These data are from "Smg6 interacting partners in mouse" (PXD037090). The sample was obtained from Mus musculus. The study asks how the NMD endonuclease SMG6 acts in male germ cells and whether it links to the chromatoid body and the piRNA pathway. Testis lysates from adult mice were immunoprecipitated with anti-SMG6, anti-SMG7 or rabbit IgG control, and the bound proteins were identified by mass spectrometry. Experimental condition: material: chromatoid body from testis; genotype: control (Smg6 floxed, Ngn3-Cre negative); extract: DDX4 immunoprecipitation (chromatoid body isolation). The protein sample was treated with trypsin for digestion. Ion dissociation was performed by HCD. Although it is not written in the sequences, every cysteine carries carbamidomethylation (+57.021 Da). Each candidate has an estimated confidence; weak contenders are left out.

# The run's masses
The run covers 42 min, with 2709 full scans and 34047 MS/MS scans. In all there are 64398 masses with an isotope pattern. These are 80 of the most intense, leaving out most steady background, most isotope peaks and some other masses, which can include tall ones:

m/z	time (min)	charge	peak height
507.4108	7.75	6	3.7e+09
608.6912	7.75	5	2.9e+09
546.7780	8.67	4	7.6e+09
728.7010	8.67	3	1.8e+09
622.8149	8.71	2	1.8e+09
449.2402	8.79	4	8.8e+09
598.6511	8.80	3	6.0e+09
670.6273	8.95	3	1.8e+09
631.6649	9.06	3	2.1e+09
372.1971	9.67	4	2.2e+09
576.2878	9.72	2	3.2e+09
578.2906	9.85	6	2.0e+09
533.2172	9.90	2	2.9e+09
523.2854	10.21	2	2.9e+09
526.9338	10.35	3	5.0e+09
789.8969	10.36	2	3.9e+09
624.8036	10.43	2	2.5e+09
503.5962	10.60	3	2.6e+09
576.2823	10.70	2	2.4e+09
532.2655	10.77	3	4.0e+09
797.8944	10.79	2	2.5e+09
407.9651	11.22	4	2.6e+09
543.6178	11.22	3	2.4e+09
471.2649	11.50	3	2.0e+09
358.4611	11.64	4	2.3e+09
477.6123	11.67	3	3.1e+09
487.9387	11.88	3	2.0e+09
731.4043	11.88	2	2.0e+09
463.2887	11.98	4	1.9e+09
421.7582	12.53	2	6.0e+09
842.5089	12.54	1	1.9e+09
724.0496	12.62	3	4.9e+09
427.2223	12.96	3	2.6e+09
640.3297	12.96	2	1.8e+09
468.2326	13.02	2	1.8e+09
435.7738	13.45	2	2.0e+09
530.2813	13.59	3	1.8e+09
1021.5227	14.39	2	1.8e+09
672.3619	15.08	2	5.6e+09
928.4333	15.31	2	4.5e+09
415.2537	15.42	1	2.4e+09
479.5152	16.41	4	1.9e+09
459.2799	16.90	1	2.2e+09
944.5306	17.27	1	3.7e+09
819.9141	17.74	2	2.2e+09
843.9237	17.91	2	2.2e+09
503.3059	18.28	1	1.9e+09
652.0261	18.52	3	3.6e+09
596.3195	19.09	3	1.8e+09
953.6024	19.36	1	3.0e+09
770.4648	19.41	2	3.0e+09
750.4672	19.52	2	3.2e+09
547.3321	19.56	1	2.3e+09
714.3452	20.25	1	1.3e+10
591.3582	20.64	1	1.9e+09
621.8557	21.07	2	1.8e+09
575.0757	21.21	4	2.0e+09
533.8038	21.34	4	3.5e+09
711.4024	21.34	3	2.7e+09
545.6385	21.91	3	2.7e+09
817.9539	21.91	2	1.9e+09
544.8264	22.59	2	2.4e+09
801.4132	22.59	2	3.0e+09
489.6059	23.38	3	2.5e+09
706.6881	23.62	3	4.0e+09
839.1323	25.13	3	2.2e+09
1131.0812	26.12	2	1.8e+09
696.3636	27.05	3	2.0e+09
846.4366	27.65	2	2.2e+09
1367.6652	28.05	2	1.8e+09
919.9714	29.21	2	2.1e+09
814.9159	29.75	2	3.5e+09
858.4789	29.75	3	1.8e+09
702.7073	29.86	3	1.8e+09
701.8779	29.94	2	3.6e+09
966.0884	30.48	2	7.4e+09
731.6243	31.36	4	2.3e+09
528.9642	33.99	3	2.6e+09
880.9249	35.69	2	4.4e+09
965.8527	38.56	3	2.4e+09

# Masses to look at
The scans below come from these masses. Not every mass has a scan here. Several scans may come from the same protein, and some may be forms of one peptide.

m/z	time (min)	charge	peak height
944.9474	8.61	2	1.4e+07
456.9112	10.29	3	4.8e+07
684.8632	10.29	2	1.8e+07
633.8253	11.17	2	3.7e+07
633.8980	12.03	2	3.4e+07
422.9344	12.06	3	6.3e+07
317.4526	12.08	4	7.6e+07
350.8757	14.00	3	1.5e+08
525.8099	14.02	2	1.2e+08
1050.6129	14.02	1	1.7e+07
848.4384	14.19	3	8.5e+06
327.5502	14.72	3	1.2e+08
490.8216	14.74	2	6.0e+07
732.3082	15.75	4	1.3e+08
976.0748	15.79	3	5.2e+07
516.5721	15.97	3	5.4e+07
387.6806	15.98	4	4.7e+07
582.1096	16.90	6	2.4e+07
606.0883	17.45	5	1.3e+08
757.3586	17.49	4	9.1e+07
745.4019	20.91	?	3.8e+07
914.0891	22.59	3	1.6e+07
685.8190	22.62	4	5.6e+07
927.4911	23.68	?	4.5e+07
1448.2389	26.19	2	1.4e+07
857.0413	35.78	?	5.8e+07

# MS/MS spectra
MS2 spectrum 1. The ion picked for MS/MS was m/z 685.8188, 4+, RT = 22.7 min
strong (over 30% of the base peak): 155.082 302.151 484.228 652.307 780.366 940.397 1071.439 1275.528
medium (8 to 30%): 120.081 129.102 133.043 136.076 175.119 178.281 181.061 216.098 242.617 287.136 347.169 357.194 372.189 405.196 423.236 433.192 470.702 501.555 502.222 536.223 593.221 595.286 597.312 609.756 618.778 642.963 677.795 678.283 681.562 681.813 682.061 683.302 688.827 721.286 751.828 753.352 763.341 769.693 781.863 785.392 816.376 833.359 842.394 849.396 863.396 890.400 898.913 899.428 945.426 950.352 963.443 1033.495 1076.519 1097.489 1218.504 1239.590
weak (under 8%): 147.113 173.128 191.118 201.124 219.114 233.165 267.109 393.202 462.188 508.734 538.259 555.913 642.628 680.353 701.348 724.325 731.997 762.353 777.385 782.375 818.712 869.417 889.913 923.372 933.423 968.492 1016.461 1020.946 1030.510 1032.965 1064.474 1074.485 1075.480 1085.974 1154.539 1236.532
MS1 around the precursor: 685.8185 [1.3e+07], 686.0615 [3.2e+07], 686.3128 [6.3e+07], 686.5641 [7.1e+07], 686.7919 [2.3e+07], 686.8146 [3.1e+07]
Top candidate: SQAFIEMETREDAMAMVDHCLKK
Conf.: 0.90
Peak assignments:
imm(F) 120.081
y1-18 129.102
parent-17^4+ 2nd isotope 682.061
b2 216.098
parent-17^4+ isotope 681.813
y21^3+ 842.394
b3 287.136
parent-17^4+ 681.562
y18^2+ 1097.489
imm(C(cam)) 133.043
y19^3+ 769.693
y1 147.113
y18^3+ 731.997
y20^3+ 818.712
y8 1030.510
y17^2+ 1032.965

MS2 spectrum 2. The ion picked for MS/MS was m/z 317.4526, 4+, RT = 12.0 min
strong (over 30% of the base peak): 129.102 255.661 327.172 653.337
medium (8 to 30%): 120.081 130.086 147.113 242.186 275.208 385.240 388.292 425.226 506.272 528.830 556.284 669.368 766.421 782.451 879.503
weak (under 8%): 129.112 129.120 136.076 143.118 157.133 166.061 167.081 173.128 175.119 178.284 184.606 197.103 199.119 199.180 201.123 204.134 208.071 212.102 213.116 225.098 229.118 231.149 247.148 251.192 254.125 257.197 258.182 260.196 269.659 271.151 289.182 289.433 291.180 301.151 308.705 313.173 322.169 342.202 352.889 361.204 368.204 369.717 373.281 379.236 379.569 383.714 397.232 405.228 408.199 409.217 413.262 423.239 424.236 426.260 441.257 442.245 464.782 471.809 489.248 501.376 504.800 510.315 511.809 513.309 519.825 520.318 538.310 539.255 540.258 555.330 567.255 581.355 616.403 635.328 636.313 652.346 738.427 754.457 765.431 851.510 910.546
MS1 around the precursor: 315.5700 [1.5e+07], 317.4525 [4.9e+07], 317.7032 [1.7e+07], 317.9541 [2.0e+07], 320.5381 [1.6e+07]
Top candidate: IPNRGIDLLKK
Conf.: 0.99
Peak assignments:
y1-18 129.102
PNRGID internal 653.337
y1 147.113
y1-17 130.086
y9^2+ 528.830
b7 766.421
y10^3+ 385.240
y2 275.208
y3 388.292
b8 879.503
PNRG internal 425.226
y5 616.403
a8 851.510
y4 501.376
y2-18 257.197
y4^2+ 251.192
a5 510.315
b5 538.310
y9-17^2+ 520.318
b7^2+ 383.714
b5^2+ 269.659
PNR internal 368.204
y9-18^2+ 519.825
y10^4+ 289.182
y2-17 258.182
y5^2+ 308.705
NRGI internal 441.257
y8^2+ 471.809
y10^4+ isotope 289.433
y9^3+ 352.889
imm(R) 129.112
a7 738.427
IDL internal 342.202

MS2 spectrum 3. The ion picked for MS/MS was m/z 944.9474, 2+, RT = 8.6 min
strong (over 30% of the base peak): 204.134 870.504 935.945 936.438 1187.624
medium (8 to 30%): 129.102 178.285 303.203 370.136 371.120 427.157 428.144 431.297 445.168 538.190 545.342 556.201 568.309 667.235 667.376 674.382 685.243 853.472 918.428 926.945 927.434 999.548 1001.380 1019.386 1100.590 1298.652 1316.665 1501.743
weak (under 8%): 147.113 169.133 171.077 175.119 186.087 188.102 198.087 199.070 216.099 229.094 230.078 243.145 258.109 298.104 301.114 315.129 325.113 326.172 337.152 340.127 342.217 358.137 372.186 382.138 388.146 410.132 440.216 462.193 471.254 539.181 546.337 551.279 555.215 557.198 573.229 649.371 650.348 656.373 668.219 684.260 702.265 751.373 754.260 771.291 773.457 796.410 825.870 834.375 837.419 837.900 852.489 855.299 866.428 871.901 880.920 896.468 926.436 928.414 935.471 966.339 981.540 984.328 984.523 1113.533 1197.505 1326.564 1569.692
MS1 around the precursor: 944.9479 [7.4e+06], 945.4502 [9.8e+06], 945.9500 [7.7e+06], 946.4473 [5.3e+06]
Top candidate: QSGDGQESTEPVENKVGK
Conf.: 0.99
Peak assignments:
parent-17^2+ 936.438
y8 870.504
parent-18^2+ 935.945
y11 1187.624
y2 204.134
b7-17 685.243
y6 674.382
y12 1316.665
y5 545.342
y3 303.203
y10 1100.590
y1-18 129.102
PVENK internal 568.309
b6-17 556.201
b10-18 1001.380
y9 999.548
b5-17 428.144
PVENKV internal 667.376
b4-18 370.136
b5-18 427.157
b4-17 371.120
y4 431.297
b5 445.168
y14 1501.743
y8-17 853.472
b10 1019.386
y12-18 1298.652
b16-18^2+ 834.375
y14^2+ 751.373
NK internal 243.145
GDG internal 230.078
y8-18 852.489
b6-18 555.215
b7-18 684.260
QE internal 258.109
y17^2+ 880.920
y7 773.457
b2 216.099
y6-18 656.373
b13-18 1326.564
EPV internal 326.172
PVEN internal 440.216
y1 147.113
y9-18 981.540
GQ internal 186.087
b12-18 1197.505
b4 388.146
GQE internal 315.129
b17^2+ 871.901
b8-18 771.291
DGQ internal 301.114
b7 702.265
a2 188.102
ENK internal 372.186
b2-17 199.070
b2-18 198.087
b6 573.229
VENK internal 471.254
GDGQ internal 358.137
b15-17 1569.692

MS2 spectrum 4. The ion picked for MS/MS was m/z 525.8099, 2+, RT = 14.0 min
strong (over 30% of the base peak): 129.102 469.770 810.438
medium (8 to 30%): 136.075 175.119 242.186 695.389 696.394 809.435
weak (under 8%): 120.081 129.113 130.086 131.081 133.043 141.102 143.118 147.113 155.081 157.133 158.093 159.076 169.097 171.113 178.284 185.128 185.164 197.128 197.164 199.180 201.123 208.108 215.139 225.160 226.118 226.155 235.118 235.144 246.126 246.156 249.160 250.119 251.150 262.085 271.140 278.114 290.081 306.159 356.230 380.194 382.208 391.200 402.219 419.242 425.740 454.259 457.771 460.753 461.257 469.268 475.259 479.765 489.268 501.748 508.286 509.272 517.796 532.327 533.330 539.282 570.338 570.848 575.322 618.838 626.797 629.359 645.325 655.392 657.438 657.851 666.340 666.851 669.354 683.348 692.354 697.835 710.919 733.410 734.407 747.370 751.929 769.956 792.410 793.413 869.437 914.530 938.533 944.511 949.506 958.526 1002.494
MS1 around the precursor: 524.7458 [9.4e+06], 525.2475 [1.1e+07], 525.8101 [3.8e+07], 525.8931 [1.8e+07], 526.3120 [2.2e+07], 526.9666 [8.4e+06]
Top candidate: IKNYILMR
Conf.: 0.99
Peak assignments:
y6 809.435
imm(Y) 136.075
y1 175.119
b2 242.186
y5 695.389
y4 532.327
y3 419.242
b3 356.230
y7^2+ 469.268
y6-17 792.410
y2 306.159
y7-17^2+ 460.753
b2-17 225.160
y3-17 402.219
imm(R) 129.113
y1-17 158.093

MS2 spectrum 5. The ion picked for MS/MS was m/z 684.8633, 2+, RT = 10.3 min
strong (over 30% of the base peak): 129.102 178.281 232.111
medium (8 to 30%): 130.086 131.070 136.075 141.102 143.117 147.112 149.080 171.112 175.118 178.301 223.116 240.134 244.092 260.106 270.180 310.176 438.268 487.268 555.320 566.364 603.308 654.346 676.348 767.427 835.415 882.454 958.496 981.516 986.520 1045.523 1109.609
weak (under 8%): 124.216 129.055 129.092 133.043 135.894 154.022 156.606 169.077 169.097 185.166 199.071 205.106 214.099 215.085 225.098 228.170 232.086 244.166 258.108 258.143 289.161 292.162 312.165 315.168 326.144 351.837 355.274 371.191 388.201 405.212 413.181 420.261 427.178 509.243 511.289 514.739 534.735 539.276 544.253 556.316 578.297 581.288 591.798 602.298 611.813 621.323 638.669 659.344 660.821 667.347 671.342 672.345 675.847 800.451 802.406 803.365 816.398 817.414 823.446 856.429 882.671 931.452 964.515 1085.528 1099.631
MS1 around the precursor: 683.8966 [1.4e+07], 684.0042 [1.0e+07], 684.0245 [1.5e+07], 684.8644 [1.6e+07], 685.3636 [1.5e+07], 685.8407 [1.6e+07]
Top candidate: CVKVDLSEKYK
Conf.: 0.99
Peak assignments:
y1-18 129.102
a2 232.111
y9 1109.609
y7 882.454
y2 310.176
y8 981.516
y1 147.112
b2 260.106
parent-17^2+ 676.348
b4 487.268
y6 767.427
y1-17 130.086
imm(Y) 136.075
y5 654.346
y3 438.268
y9^2+ 555.320
a1 133.043
b3 388.201
b8 931.452
parent-18^2+ 675.847
b7 802.406
b5 602.298
y3-18 420.261
b10^2+ 611.813
y2-18 292.162

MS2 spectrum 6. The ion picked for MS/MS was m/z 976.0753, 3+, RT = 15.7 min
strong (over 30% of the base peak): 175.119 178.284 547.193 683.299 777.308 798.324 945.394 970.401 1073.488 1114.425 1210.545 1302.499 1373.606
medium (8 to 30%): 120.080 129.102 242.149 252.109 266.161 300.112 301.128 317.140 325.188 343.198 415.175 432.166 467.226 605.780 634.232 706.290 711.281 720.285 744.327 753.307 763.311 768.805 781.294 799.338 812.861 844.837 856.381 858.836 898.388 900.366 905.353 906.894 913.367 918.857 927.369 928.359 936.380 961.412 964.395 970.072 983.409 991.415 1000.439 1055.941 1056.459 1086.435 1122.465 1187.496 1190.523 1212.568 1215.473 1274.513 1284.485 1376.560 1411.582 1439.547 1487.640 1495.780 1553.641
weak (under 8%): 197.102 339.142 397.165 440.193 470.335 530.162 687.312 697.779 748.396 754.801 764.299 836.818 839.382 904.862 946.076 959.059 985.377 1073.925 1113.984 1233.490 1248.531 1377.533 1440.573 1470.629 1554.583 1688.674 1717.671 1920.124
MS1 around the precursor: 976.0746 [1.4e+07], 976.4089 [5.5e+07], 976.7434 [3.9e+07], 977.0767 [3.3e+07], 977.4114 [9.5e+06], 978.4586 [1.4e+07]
Top candidate: CRDDSFFGETSHNYHKFDSEYER
Conf.: 0.99
Peak assignments:
parent-17^3+ 970.401
y5 683.299
y7 945.394
y8 1073.488
b13^2+ 777.308
y9 1210.545
b4 547.193
y1 175.119
b9 1114.425
y10 1373.606
b11 1302.499
y6 798.324
b16^2+ 991.415
b7 928.359
b14^2+ 858.836
y11 1487.640
b6 781.294
y3 467.226
y12^2+ 812.861
b18^2+ 1122.465
parent-18^3+ 970.072
y8-17 1056.459
b12^2+ 720.285
b15^2+ 927.369
HK internal 266.161
b11-18 1284.485
y11^2+ 744.327
y14^2+ 906.894
y9^2+ 605.780
b10 1215.473
HN internal 252.109
b2-17 300.112
imm(F) 120.080
b3 432.166
b2 317.140
y19^2+ 1190.523
b12 1439.547
y13^2+ 856.381
a7 900.366
b13-17^2+ 768.805
b12-18^2+ 711.281
b22^2+ 1376.560
a9 1086.435
HNY internal 415.175
b15-17^2+ 918.857
a11 1274.513
YH internal 301.128
b17-18^2+ 1055.941
y14-17^2+ 898.388
b5 634.232
b4-17 530.162
y11-17 1470.629
b8 985.377
y10^2+ 687.312
SHN internal 339.142

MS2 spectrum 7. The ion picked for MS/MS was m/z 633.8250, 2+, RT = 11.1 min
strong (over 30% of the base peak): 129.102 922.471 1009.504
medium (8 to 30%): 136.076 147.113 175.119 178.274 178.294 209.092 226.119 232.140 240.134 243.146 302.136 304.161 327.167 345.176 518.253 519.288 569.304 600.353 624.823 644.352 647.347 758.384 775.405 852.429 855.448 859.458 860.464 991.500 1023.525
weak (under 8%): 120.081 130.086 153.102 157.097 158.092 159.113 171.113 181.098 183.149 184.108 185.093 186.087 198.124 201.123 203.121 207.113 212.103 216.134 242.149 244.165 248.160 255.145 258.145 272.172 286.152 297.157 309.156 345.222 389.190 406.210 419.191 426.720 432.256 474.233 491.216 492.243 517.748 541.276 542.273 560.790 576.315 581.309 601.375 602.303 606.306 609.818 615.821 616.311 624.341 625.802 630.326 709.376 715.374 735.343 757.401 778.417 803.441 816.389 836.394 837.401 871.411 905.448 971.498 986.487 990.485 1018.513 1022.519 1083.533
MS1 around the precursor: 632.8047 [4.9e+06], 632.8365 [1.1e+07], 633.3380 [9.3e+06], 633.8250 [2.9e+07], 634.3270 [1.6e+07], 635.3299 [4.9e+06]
Top candidate: (ac)-SKSFQQSSLGR
Conf.: 0.99
Peak assignments:
y9 1009.504
y8 922.471
y7 775.405
y6 647.347
parent-18^2+ 624.823
y1 175.119
y5 519.288
b3-18 327.167
y10^2+ 569.304
b9^2+ 518.253
y9-18 991.500
b2-18 240.134
y2 232.140
y7-17 758.384
b3 345.176
LG internal 171.113
y4 432.256
b2 258.145
b4-18 474.233
imm(F) 120.081
KS-18 internal 198.124
KS internal 216.134
y1-17 158.092
y6-17 630.326
y10-17^2+ 560.790
y7-18 757.401
y8-17 905.448
y3 345.222
b4 492.243
SL internal 201.123

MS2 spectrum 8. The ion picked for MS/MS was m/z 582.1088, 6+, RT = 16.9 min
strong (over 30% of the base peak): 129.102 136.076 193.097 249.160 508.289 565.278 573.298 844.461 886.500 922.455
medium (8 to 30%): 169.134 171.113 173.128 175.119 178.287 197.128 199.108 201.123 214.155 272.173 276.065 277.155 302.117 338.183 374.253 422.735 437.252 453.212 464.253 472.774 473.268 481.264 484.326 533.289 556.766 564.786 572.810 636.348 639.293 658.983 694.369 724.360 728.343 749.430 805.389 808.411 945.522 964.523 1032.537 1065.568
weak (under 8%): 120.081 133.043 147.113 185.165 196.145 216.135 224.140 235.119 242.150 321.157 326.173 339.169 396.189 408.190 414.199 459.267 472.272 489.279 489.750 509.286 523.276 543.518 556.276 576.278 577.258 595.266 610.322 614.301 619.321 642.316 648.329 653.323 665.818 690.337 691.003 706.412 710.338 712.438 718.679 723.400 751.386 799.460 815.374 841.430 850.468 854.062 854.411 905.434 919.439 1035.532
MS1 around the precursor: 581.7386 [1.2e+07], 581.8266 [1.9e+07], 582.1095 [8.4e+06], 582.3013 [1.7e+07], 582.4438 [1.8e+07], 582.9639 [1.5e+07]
Top candidate: GYPHLCSICDLPVHSNKEWSQHINGASHSR via the M+1 peak
Conf.: 0.90
Peak assignments:
imm(Y) 136.076
a2 193.097
y1 175.119
y7 728.343
y19^3+ 724.360
y17^3+ 658.983
y8 841.430
imm(C(cam)) 133.043
y12^2+ 690.337
y7-18 710.338
y16^2+ 919.439
y6 614.301
y9^2+ 489.750

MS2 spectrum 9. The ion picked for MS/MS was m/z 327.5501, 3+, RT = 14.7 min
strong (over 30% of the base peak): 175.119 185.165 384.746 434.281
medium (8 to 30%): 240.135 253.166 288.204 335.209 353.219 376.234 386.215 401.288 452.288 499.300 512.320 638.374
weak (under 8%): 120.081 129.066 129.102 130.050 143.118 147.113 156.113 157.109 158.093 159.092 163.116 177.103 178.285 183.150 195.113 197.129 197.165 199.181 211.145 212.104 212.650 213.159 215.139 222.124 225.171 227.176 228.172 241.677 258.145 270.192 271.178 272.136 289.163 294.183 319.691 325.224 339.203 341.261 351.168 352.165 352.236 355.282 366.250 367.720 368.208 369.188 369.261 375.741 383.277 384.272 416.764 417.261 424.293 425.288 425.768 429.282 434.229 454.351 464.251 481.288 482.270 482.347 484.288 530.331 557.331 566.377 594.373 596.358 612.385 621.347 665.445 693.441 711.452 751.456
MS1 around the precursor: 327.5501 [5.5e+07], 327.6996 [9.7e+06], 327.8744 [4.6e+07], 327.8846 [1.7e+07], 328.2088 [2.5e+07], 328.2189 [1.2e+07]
Top candidate: LVLRIPNR
Conf.: 0.99
Peak assignments:
y6^2+ 384.746
y7^2+ 434.281
y1 175.119
a2 185.165
y3 386.215
y4 499.300
y5-17 638.374
y6-17^2+ 376.234
LR internal 270.192
b2 213.159
y7-17^2+ 425.768
y1-17 158.093
y6-17 751.456
VLR internal 369.261
y3-17 369.188
LRI internal 383.277
b4 482.347
y2-17 272.136
y5-17^2+ 319.691
y4-17 482.270
IP-28 internal 183.150
PN internal 212.104
y2 289.163
IP internal 211.145
b4^2+ 241.677
y1-18 157.109
a4 454.351
y4-18 481.288

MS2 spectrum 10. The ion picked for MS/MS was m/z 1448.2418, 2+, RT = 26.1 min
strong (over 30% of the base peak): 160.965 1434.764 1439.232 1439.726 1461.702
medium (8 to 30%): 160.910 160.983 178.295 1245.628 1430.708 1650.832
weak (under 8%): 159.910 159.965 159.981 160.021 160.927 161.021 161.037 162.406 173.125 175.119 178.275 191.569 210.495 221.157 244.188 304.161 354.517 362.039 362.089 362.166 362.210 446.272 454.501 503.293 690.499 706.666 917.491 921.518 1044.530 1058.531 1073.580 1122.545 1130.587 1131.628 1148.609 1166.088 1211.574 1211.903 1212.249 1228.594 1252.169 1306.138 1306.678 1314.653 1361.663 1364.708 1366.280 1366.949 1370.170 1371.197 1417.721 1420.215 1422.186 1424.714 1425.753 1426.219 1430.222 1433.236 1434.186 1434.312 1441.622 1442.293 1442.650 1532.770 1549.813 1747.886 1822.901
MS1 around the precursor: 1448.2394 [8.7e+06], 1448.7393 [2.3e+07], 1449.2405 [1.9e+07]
Top candidate: GPLPLSSQHRGDTDQASNILASFGLSAR
Conf.: 0.99
Peak assignments:
parent-17^2+ 1439.726
parent-18^2+ 1439.232
y14 1434.764
b14 1461.702
b12 1245.628
y16 1650.832
y1 175.119
y14-17 1417.721
b10 1073.580
y25-17^2+ 1306.138
y26^2+ 1371.197
y25^2+ 1314.653
y20^2+ 1058.531
y18 1822.901
y15-17 1532.770
b20^2+ 1044.530
y22^2+ 1166.088
y15 1549.813
b12-17 1228.594
y9 921.518
y17-18 1747.886
b9 917.491
y5 503.293
b11 1130.587
y11-17 1131.628
y21^2+ 1122.545
y4 446.272

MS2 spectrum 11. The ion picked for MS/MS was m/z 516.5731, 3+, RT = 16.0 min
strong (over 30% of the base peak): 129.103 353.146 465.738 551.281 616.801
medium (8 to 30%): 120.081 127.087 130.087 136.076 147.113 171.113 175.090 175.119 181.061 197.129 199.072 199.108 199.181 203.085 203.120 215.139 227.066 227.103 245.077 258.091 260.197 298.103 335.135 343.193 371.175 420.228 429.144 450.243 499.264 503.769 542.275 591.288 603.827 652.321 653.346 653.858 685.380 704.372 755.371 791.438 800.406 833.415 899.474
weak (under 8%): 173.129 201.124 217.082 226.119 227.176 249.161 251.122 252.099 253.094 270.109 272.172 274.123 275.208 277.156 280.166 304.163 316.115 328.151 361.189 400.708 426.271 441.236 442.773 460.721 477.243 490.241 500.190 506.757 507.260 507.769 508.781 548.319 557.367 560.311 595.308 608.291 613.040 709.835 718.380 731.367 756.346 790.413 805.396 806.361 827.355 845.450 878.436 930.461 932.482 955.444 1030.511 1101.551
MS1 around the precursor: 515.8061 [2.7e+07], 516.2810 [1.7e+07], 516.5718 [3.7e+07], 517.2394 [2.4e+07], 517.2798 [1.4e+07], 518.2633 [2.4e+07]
Top candidate: EDAMAMVDHCLKK
Conf.: 0.99
Peak assignments:
y9^2+ 551.281
y1-18 129.103
y10^2+ 616.801
y1 147.113
y7^2+ 450.243
y11^2+ 652.321
y6 800.406
b3-18 298.103
y7 899.474
y5 685.380
b2-18 227.066
b4-18 429.144
y1-17 130.087
y5^2+ 343.193
b2 245.077
y9-18^2+ 542.275
a2 217.082
y4 548.319
AMA internal 274.123
y7-18^2+ 441.236
y6^2+ 400.708
y2 275.208
y10-17^2+ 608.291
y12^2+ 709.835
y8 1030.511
b3 316.115
y9 1101.551
y8-18^2+ 506.757

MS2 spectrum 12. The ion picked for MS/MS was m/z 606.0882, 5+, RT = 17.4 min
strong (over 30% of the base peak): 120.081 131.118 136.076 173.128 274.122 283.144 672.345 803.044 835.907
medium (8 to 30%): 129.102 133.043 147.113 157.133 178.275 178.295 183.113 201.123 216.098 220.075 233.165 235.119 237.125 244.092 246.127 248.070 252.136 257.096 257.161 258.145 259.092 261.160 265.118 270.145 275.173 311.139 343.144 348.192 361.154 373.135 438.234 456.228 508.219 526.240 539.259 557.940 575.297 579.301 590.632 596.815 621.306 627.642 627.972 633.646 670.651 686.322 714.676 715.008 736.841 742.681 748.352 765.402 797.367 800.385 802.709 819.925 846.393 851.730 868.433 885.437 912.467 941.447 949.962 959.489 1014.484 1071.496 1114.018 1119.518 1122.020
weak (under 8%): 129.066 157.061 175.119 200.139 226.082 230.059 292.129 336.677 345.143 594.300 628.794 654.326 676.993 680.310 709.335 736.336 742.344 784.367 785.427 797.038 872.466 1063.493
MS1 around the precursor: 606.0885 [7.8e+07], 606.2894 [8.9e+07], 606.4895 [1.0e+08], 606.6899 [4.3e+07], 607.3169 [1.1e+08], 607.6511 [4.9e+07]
Top candidate: LCSLFYTNEEVAKNTHCSSLPHYQK
Conf.: 0.99
Peak assignments:
imm(Y) 136.076
SL-28 internal 173.128
imm(F) 120.081
y5 672.345
FY-28 internal 283.144
b2 274.122
y14^2+ 835.907
y1-18 129.102
b3 361.154
y3 438.234
SL internal 201.123
b3-18 343.144
TN internal 216.098
y19^3+ 748.352
y15^2+ 885.437
y8 959.489
y13^2+ 800.385
y9 1119.518
a2 246.127
imm(C(cam)) 133.043
PH internal 235.119
y16^2+ 949.962
y18^3+ isotope 715.008
y17^2+ 1014.484
CS internal 248.070
y16-17^2+ 941.447
NE internal 244.092
FY internal 311.139
y2 275.173
y2-17 258.145
y4 575.297
y18^2+ 1071.496
y19^2+ 1122.020
SLF internal 348.192
LF internal 261.160
b4-18 456.228
b5 621.306
y20^3+ 802.709
LF-28 internal 233.165
y1 147.113
y2-18 257.161
y16^3+ 633.646
YT-28 internal 237.125
CS-28 internal 220.075
y15^3+ 590.632
SL-18 internal 183.113
y12^2+ isotope 736.841
y21^3+ 851.730
PHYQ internal 526.240
YT internal 265.118
y18^3+ 714.676
CSLF internal 508.219
NEE internal 373.135
EE internal 259.092
y5^2+ 336.677
y10^2+ 628.794
y12^2+ 736.336
TNE internal 345.143
y7 872.466
AK internal 200.139
YQ internal 292.129
NE-18 internal 226.082
CS-18 internal 230.059
y6 785.427
b6 784.367

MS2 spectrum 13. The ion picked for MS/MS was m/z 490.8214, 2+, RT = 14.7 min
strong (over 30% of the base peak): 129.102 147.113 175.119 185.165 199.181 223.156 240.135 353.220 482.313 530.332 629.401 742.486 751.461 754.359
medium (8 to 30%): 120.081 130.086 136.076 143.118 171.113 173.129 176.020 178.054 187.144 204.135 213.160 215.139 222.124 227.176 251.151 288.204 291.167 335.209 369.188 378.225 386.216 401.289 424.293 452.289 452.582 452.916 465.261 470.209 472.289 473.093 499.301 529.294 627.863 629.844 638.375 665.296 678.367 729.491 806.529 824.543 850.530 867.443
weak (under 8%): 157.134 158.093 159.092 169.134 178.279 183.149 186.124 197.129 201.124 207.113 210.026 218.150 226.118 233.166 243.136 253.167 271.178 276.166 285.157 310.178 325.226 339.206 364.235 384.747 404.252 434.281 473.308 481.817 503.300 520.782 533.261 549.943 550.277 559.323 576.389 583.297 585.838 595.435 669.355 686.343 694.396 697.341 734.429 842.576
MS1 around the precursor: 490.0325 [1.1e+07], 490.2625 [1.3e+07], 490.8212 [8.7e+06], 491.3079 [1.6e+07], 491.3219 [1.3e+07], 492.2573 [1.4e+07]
Same neutral mass as scan 9, in a different charge state and at about the same time. Shared peaks include scan 9's b2, y1, y3, y4, y6^2+ and y7^2+.
Top candidate: LVLRIPNR
Conf.: 0.98
Peak assignments:
y1 175.119
y6-17 751.461
a2 185.165
parent-17^2+ 482.313
b2 213.160
b7 806.529
y4 499.301
y3 386.216
y5-17 638.375
y3-17 369.188
y7-17 850.530
y1-17 158.093
parent-18^2+ 481.817
b5 595.435
b4-17^2+ 233.166
y6^2+ 384.747
y7^2+ 434.281

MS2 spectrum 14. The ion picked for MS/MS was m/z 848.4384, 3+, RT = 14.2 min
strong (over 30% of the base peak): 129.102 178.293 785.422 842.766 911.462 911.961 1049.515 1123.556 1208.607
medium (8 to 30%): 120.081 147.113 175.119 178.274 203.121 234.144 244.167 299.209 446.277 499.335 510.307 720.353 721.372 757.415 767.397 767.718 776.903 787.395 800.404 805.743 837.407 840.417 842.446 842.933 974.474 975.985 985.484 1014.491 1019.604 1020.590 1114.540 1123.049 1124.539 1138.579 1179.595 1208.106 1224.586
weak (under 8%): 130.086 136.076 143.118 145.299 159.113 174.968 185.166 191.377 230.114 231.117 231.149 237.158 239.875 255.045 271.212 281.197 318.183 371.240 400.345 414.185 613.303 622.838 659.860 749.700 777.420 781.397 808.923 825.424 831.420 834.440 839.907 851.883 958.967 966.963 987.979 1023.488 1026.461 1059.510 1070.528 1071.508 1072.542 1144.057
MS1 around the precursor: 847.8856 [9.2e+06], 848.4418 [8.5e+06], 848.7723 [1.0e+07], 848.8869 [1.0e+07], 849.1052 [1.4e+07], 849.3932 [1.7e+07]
Top candidate: KGLFFEHDLRGQTQEEEVRPK
Conf.: 0.99
Peak assignments:
y13^2+ 785.422
y17^2+ 1049.515
y18^2+ isotope 1123.556
y20^2+ isotope 1208.607
y15^2+ isotope 911.961
y1-18 129.102
parent-17^3+ 842.766
y15^2+ 911.462
y16^2+ 975.985
b8 974.474
y4 499.335
y20^2+ 1208.106
y20^3+ 805.743
y18^2+ 1123.049
b4 446.277
imm(F) 120.081
b3 299.209
y18-17^2+ 1114.540
y13-17^2+ 776.903
y1 147.113
y6 757.415
y2 244.167
y14^2+ 842.933
y19^2+ 1179.595
b9-17 1070.528
b3-18 281.197
QT internal 230.114
GLF internal 318.183
a3 271.212
y1-17 130.086

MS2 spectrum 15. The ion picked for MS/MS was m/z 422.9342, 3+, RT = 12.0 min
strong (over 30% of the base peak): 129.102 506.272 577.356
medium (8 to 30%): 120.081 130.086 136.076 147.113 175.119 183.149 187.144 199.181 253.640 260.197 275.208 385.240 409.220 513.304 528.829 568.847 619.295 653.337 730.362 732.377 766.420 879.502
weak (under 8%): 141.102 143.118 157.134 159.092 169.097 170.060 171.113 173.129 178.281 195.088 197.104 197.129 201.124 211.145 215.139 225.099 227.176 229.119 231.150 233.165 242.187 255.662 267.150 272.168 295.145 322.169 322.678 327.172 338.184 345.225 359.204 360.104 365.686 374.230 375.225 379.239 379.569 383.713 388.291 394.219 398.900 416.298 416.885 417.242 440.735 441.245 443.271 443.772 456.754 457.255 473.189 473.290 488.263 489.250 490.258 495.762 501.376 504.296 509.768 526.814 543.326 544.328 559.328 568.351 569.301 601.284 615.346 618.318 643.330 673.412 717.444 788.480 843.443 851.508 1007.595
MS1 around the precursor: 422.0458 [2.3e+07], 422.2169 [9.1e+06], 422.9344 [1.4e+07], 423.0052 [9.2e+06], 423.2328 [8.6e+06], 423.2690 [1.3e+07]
Same neutral mass as scan 2, in a different charge state and at about the same time. Shared peaks include that scan's b7, b7^2+, b8, y1, y2, y3, y4 and y9^2+.
Top candidate: IPNRGIDLLKK
Conf.: 0.95
Peak assignments:
y10^2+ 577.356
y1-18 129.102
b8 879.502
y7-17^2+ 385.240
y1 147.113
PNRGID internal 653.337
b7 766.420
y2 275.208
y9^2+ 528.829
y1-17 130.086
a2 183.149
y10-17^2+ 568.847
y10-18^2+ 568.351
y4 501.376
a8 851.508
b2 211.145
y3 388.291
b7^2+ 383.713
Probable second peptide in the scan: KFFLSHPAYR [z=3] - y1 175.119, y2 338.184, y3 409.220, y4 506.272, y5 643.330, y6 730.362, y7 843.443

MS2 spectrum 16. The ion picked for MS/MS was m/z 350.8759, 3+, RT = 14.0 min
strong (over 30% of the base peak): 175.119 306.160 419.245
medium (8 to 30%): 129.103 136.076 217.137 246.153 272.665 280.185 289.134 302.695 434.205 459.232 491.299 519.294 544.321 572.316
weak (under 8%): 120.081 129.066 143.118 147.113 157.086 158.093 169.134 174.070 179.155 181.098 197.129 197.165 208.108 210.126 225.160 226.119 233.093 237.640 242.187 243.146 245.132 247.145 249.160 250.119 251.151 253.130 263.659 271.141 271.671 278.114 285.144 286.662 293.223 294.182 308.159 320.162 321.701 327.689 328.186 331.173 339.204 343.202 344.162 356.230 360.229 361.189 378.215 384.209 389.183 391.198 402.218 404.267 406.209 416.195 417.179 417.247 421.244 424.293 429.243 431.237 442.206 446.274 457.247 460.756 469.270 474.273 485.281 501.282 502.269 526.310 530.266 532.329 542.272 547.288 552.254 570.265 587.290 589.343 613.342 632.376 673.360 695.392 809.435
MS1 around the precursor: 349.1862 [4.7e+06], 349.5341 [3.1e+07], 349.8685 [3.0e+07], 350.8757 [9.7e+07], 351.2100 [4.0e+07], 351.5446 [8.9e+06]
The same neutral mass as scan 4, at another charge and at about the same time. The peaks in common include that scan's b3, y1, y2, y3, y4, y5, y6 and y7^2+.
Top candidate: IKNYILMR
Conf.: 0.99
Peak assignments:
y3 419.245
y1 175.119
y2 306.160
imm(Y) 136.076
a4 491.299
b4 519.294
y2-17 289.134
LM-28 internal 217.137
b3-17 339.204
NY-28 internal 250.119
NY internal 278.114
b3 356.230
b4-17 502.269
b2 242.187
y4 532.329
y3-17 402.218
y6 809.435
y1-17 158.093
KNY internal 406.209
y5 695.392
LM internal 245.132
NYI internal 391.198
y3^2+ 210.126
y7^2+ 469.270
y7-17^2+ 460.756
b5 632.376
KN internal 243.146
b2-17 225.160
b4-18 501.282

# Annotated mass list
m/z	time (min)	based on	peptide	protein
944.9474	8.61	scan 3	QSGDGQESTEPVENKVGK	Casc3
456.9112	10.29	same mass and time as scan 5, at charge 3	CVKVDLSEKYK	Matr3
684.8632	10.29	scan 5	CVKVDLSEKYK	Matr3
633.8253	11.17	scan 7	(ac)-SKSFQQSSLGR	Matr3
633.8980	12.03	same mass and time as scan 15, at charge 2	IPNRGIDLLKK	Matr3
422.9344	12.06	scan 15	IPNRGIDLLKK	Matr3
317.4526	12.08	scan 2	IPNRGIDLLKK	Matr3
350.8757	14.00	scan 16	IKNYILMR	Matr3
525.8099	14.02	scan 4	IKNYILMR	Matr3
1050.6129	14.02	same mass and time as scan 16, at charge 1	IKNYILMR	Matr3
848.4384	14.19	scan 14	KGLFFEHDLRGQTQEEEVRPK	Casc3
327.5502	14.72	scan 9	LVLRIPNR	Matr3
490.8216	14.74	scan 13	LVLRIPNR	Matr3
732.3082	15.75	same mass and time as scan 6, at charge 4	CRDDSFFGETSHNYHKFDSEYER	Matr3
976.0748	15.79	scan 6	CRDDSFFGETSHNYHKFDSEYER	Matr3
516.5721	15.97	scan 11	EDAMAMVDHCLKK	Matr3
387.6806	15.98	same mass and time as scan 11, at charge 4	EDAMAMVDHCLKK	Matr3
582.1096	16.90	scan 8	GYPHLCSICDLPVHSNKEWSQHINGASHSR via the M+1 peak	Matr3
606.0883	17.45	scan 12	LCSLFYTNEEVAKNTHCSSLPHYQK	Matr3
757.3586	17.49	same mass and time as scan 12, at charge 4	LCSLFYTNEEVAKNTHCSSLPHYQK	Matr3
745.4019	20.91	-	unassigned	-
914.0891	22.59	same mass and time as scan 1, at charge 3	SQAFIEMETREDAMAMVDHCLKK	Matr3
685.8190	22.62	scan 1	SQAFIEMETREDAMAMVDHCLKK	Matr3
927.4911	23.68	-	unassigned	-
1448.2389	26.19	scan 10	GPLPLSSQHRGDTDQASNILASFGLSAR	Matr3
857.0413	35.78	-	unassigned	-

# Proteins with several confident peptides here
- Scans 1, 2, 4, 5, 6, 7, 8, 9, 10, 11, 12, 13, 15 and 16: 11 peptides of Matrin-3 (Matr3, Q8K310). These scans cover residues 2-12, 93-120, 230-252, 288-317, 523-530, 533-555, 563-573, 575-589 and 804-828 of its 846 residues.
- Scans 3 and 14: 2 peptides of Protein CASC3 (Casc3, Q8K3W3). These scans cover residues 144-161 and 182-202 of its 698 residues.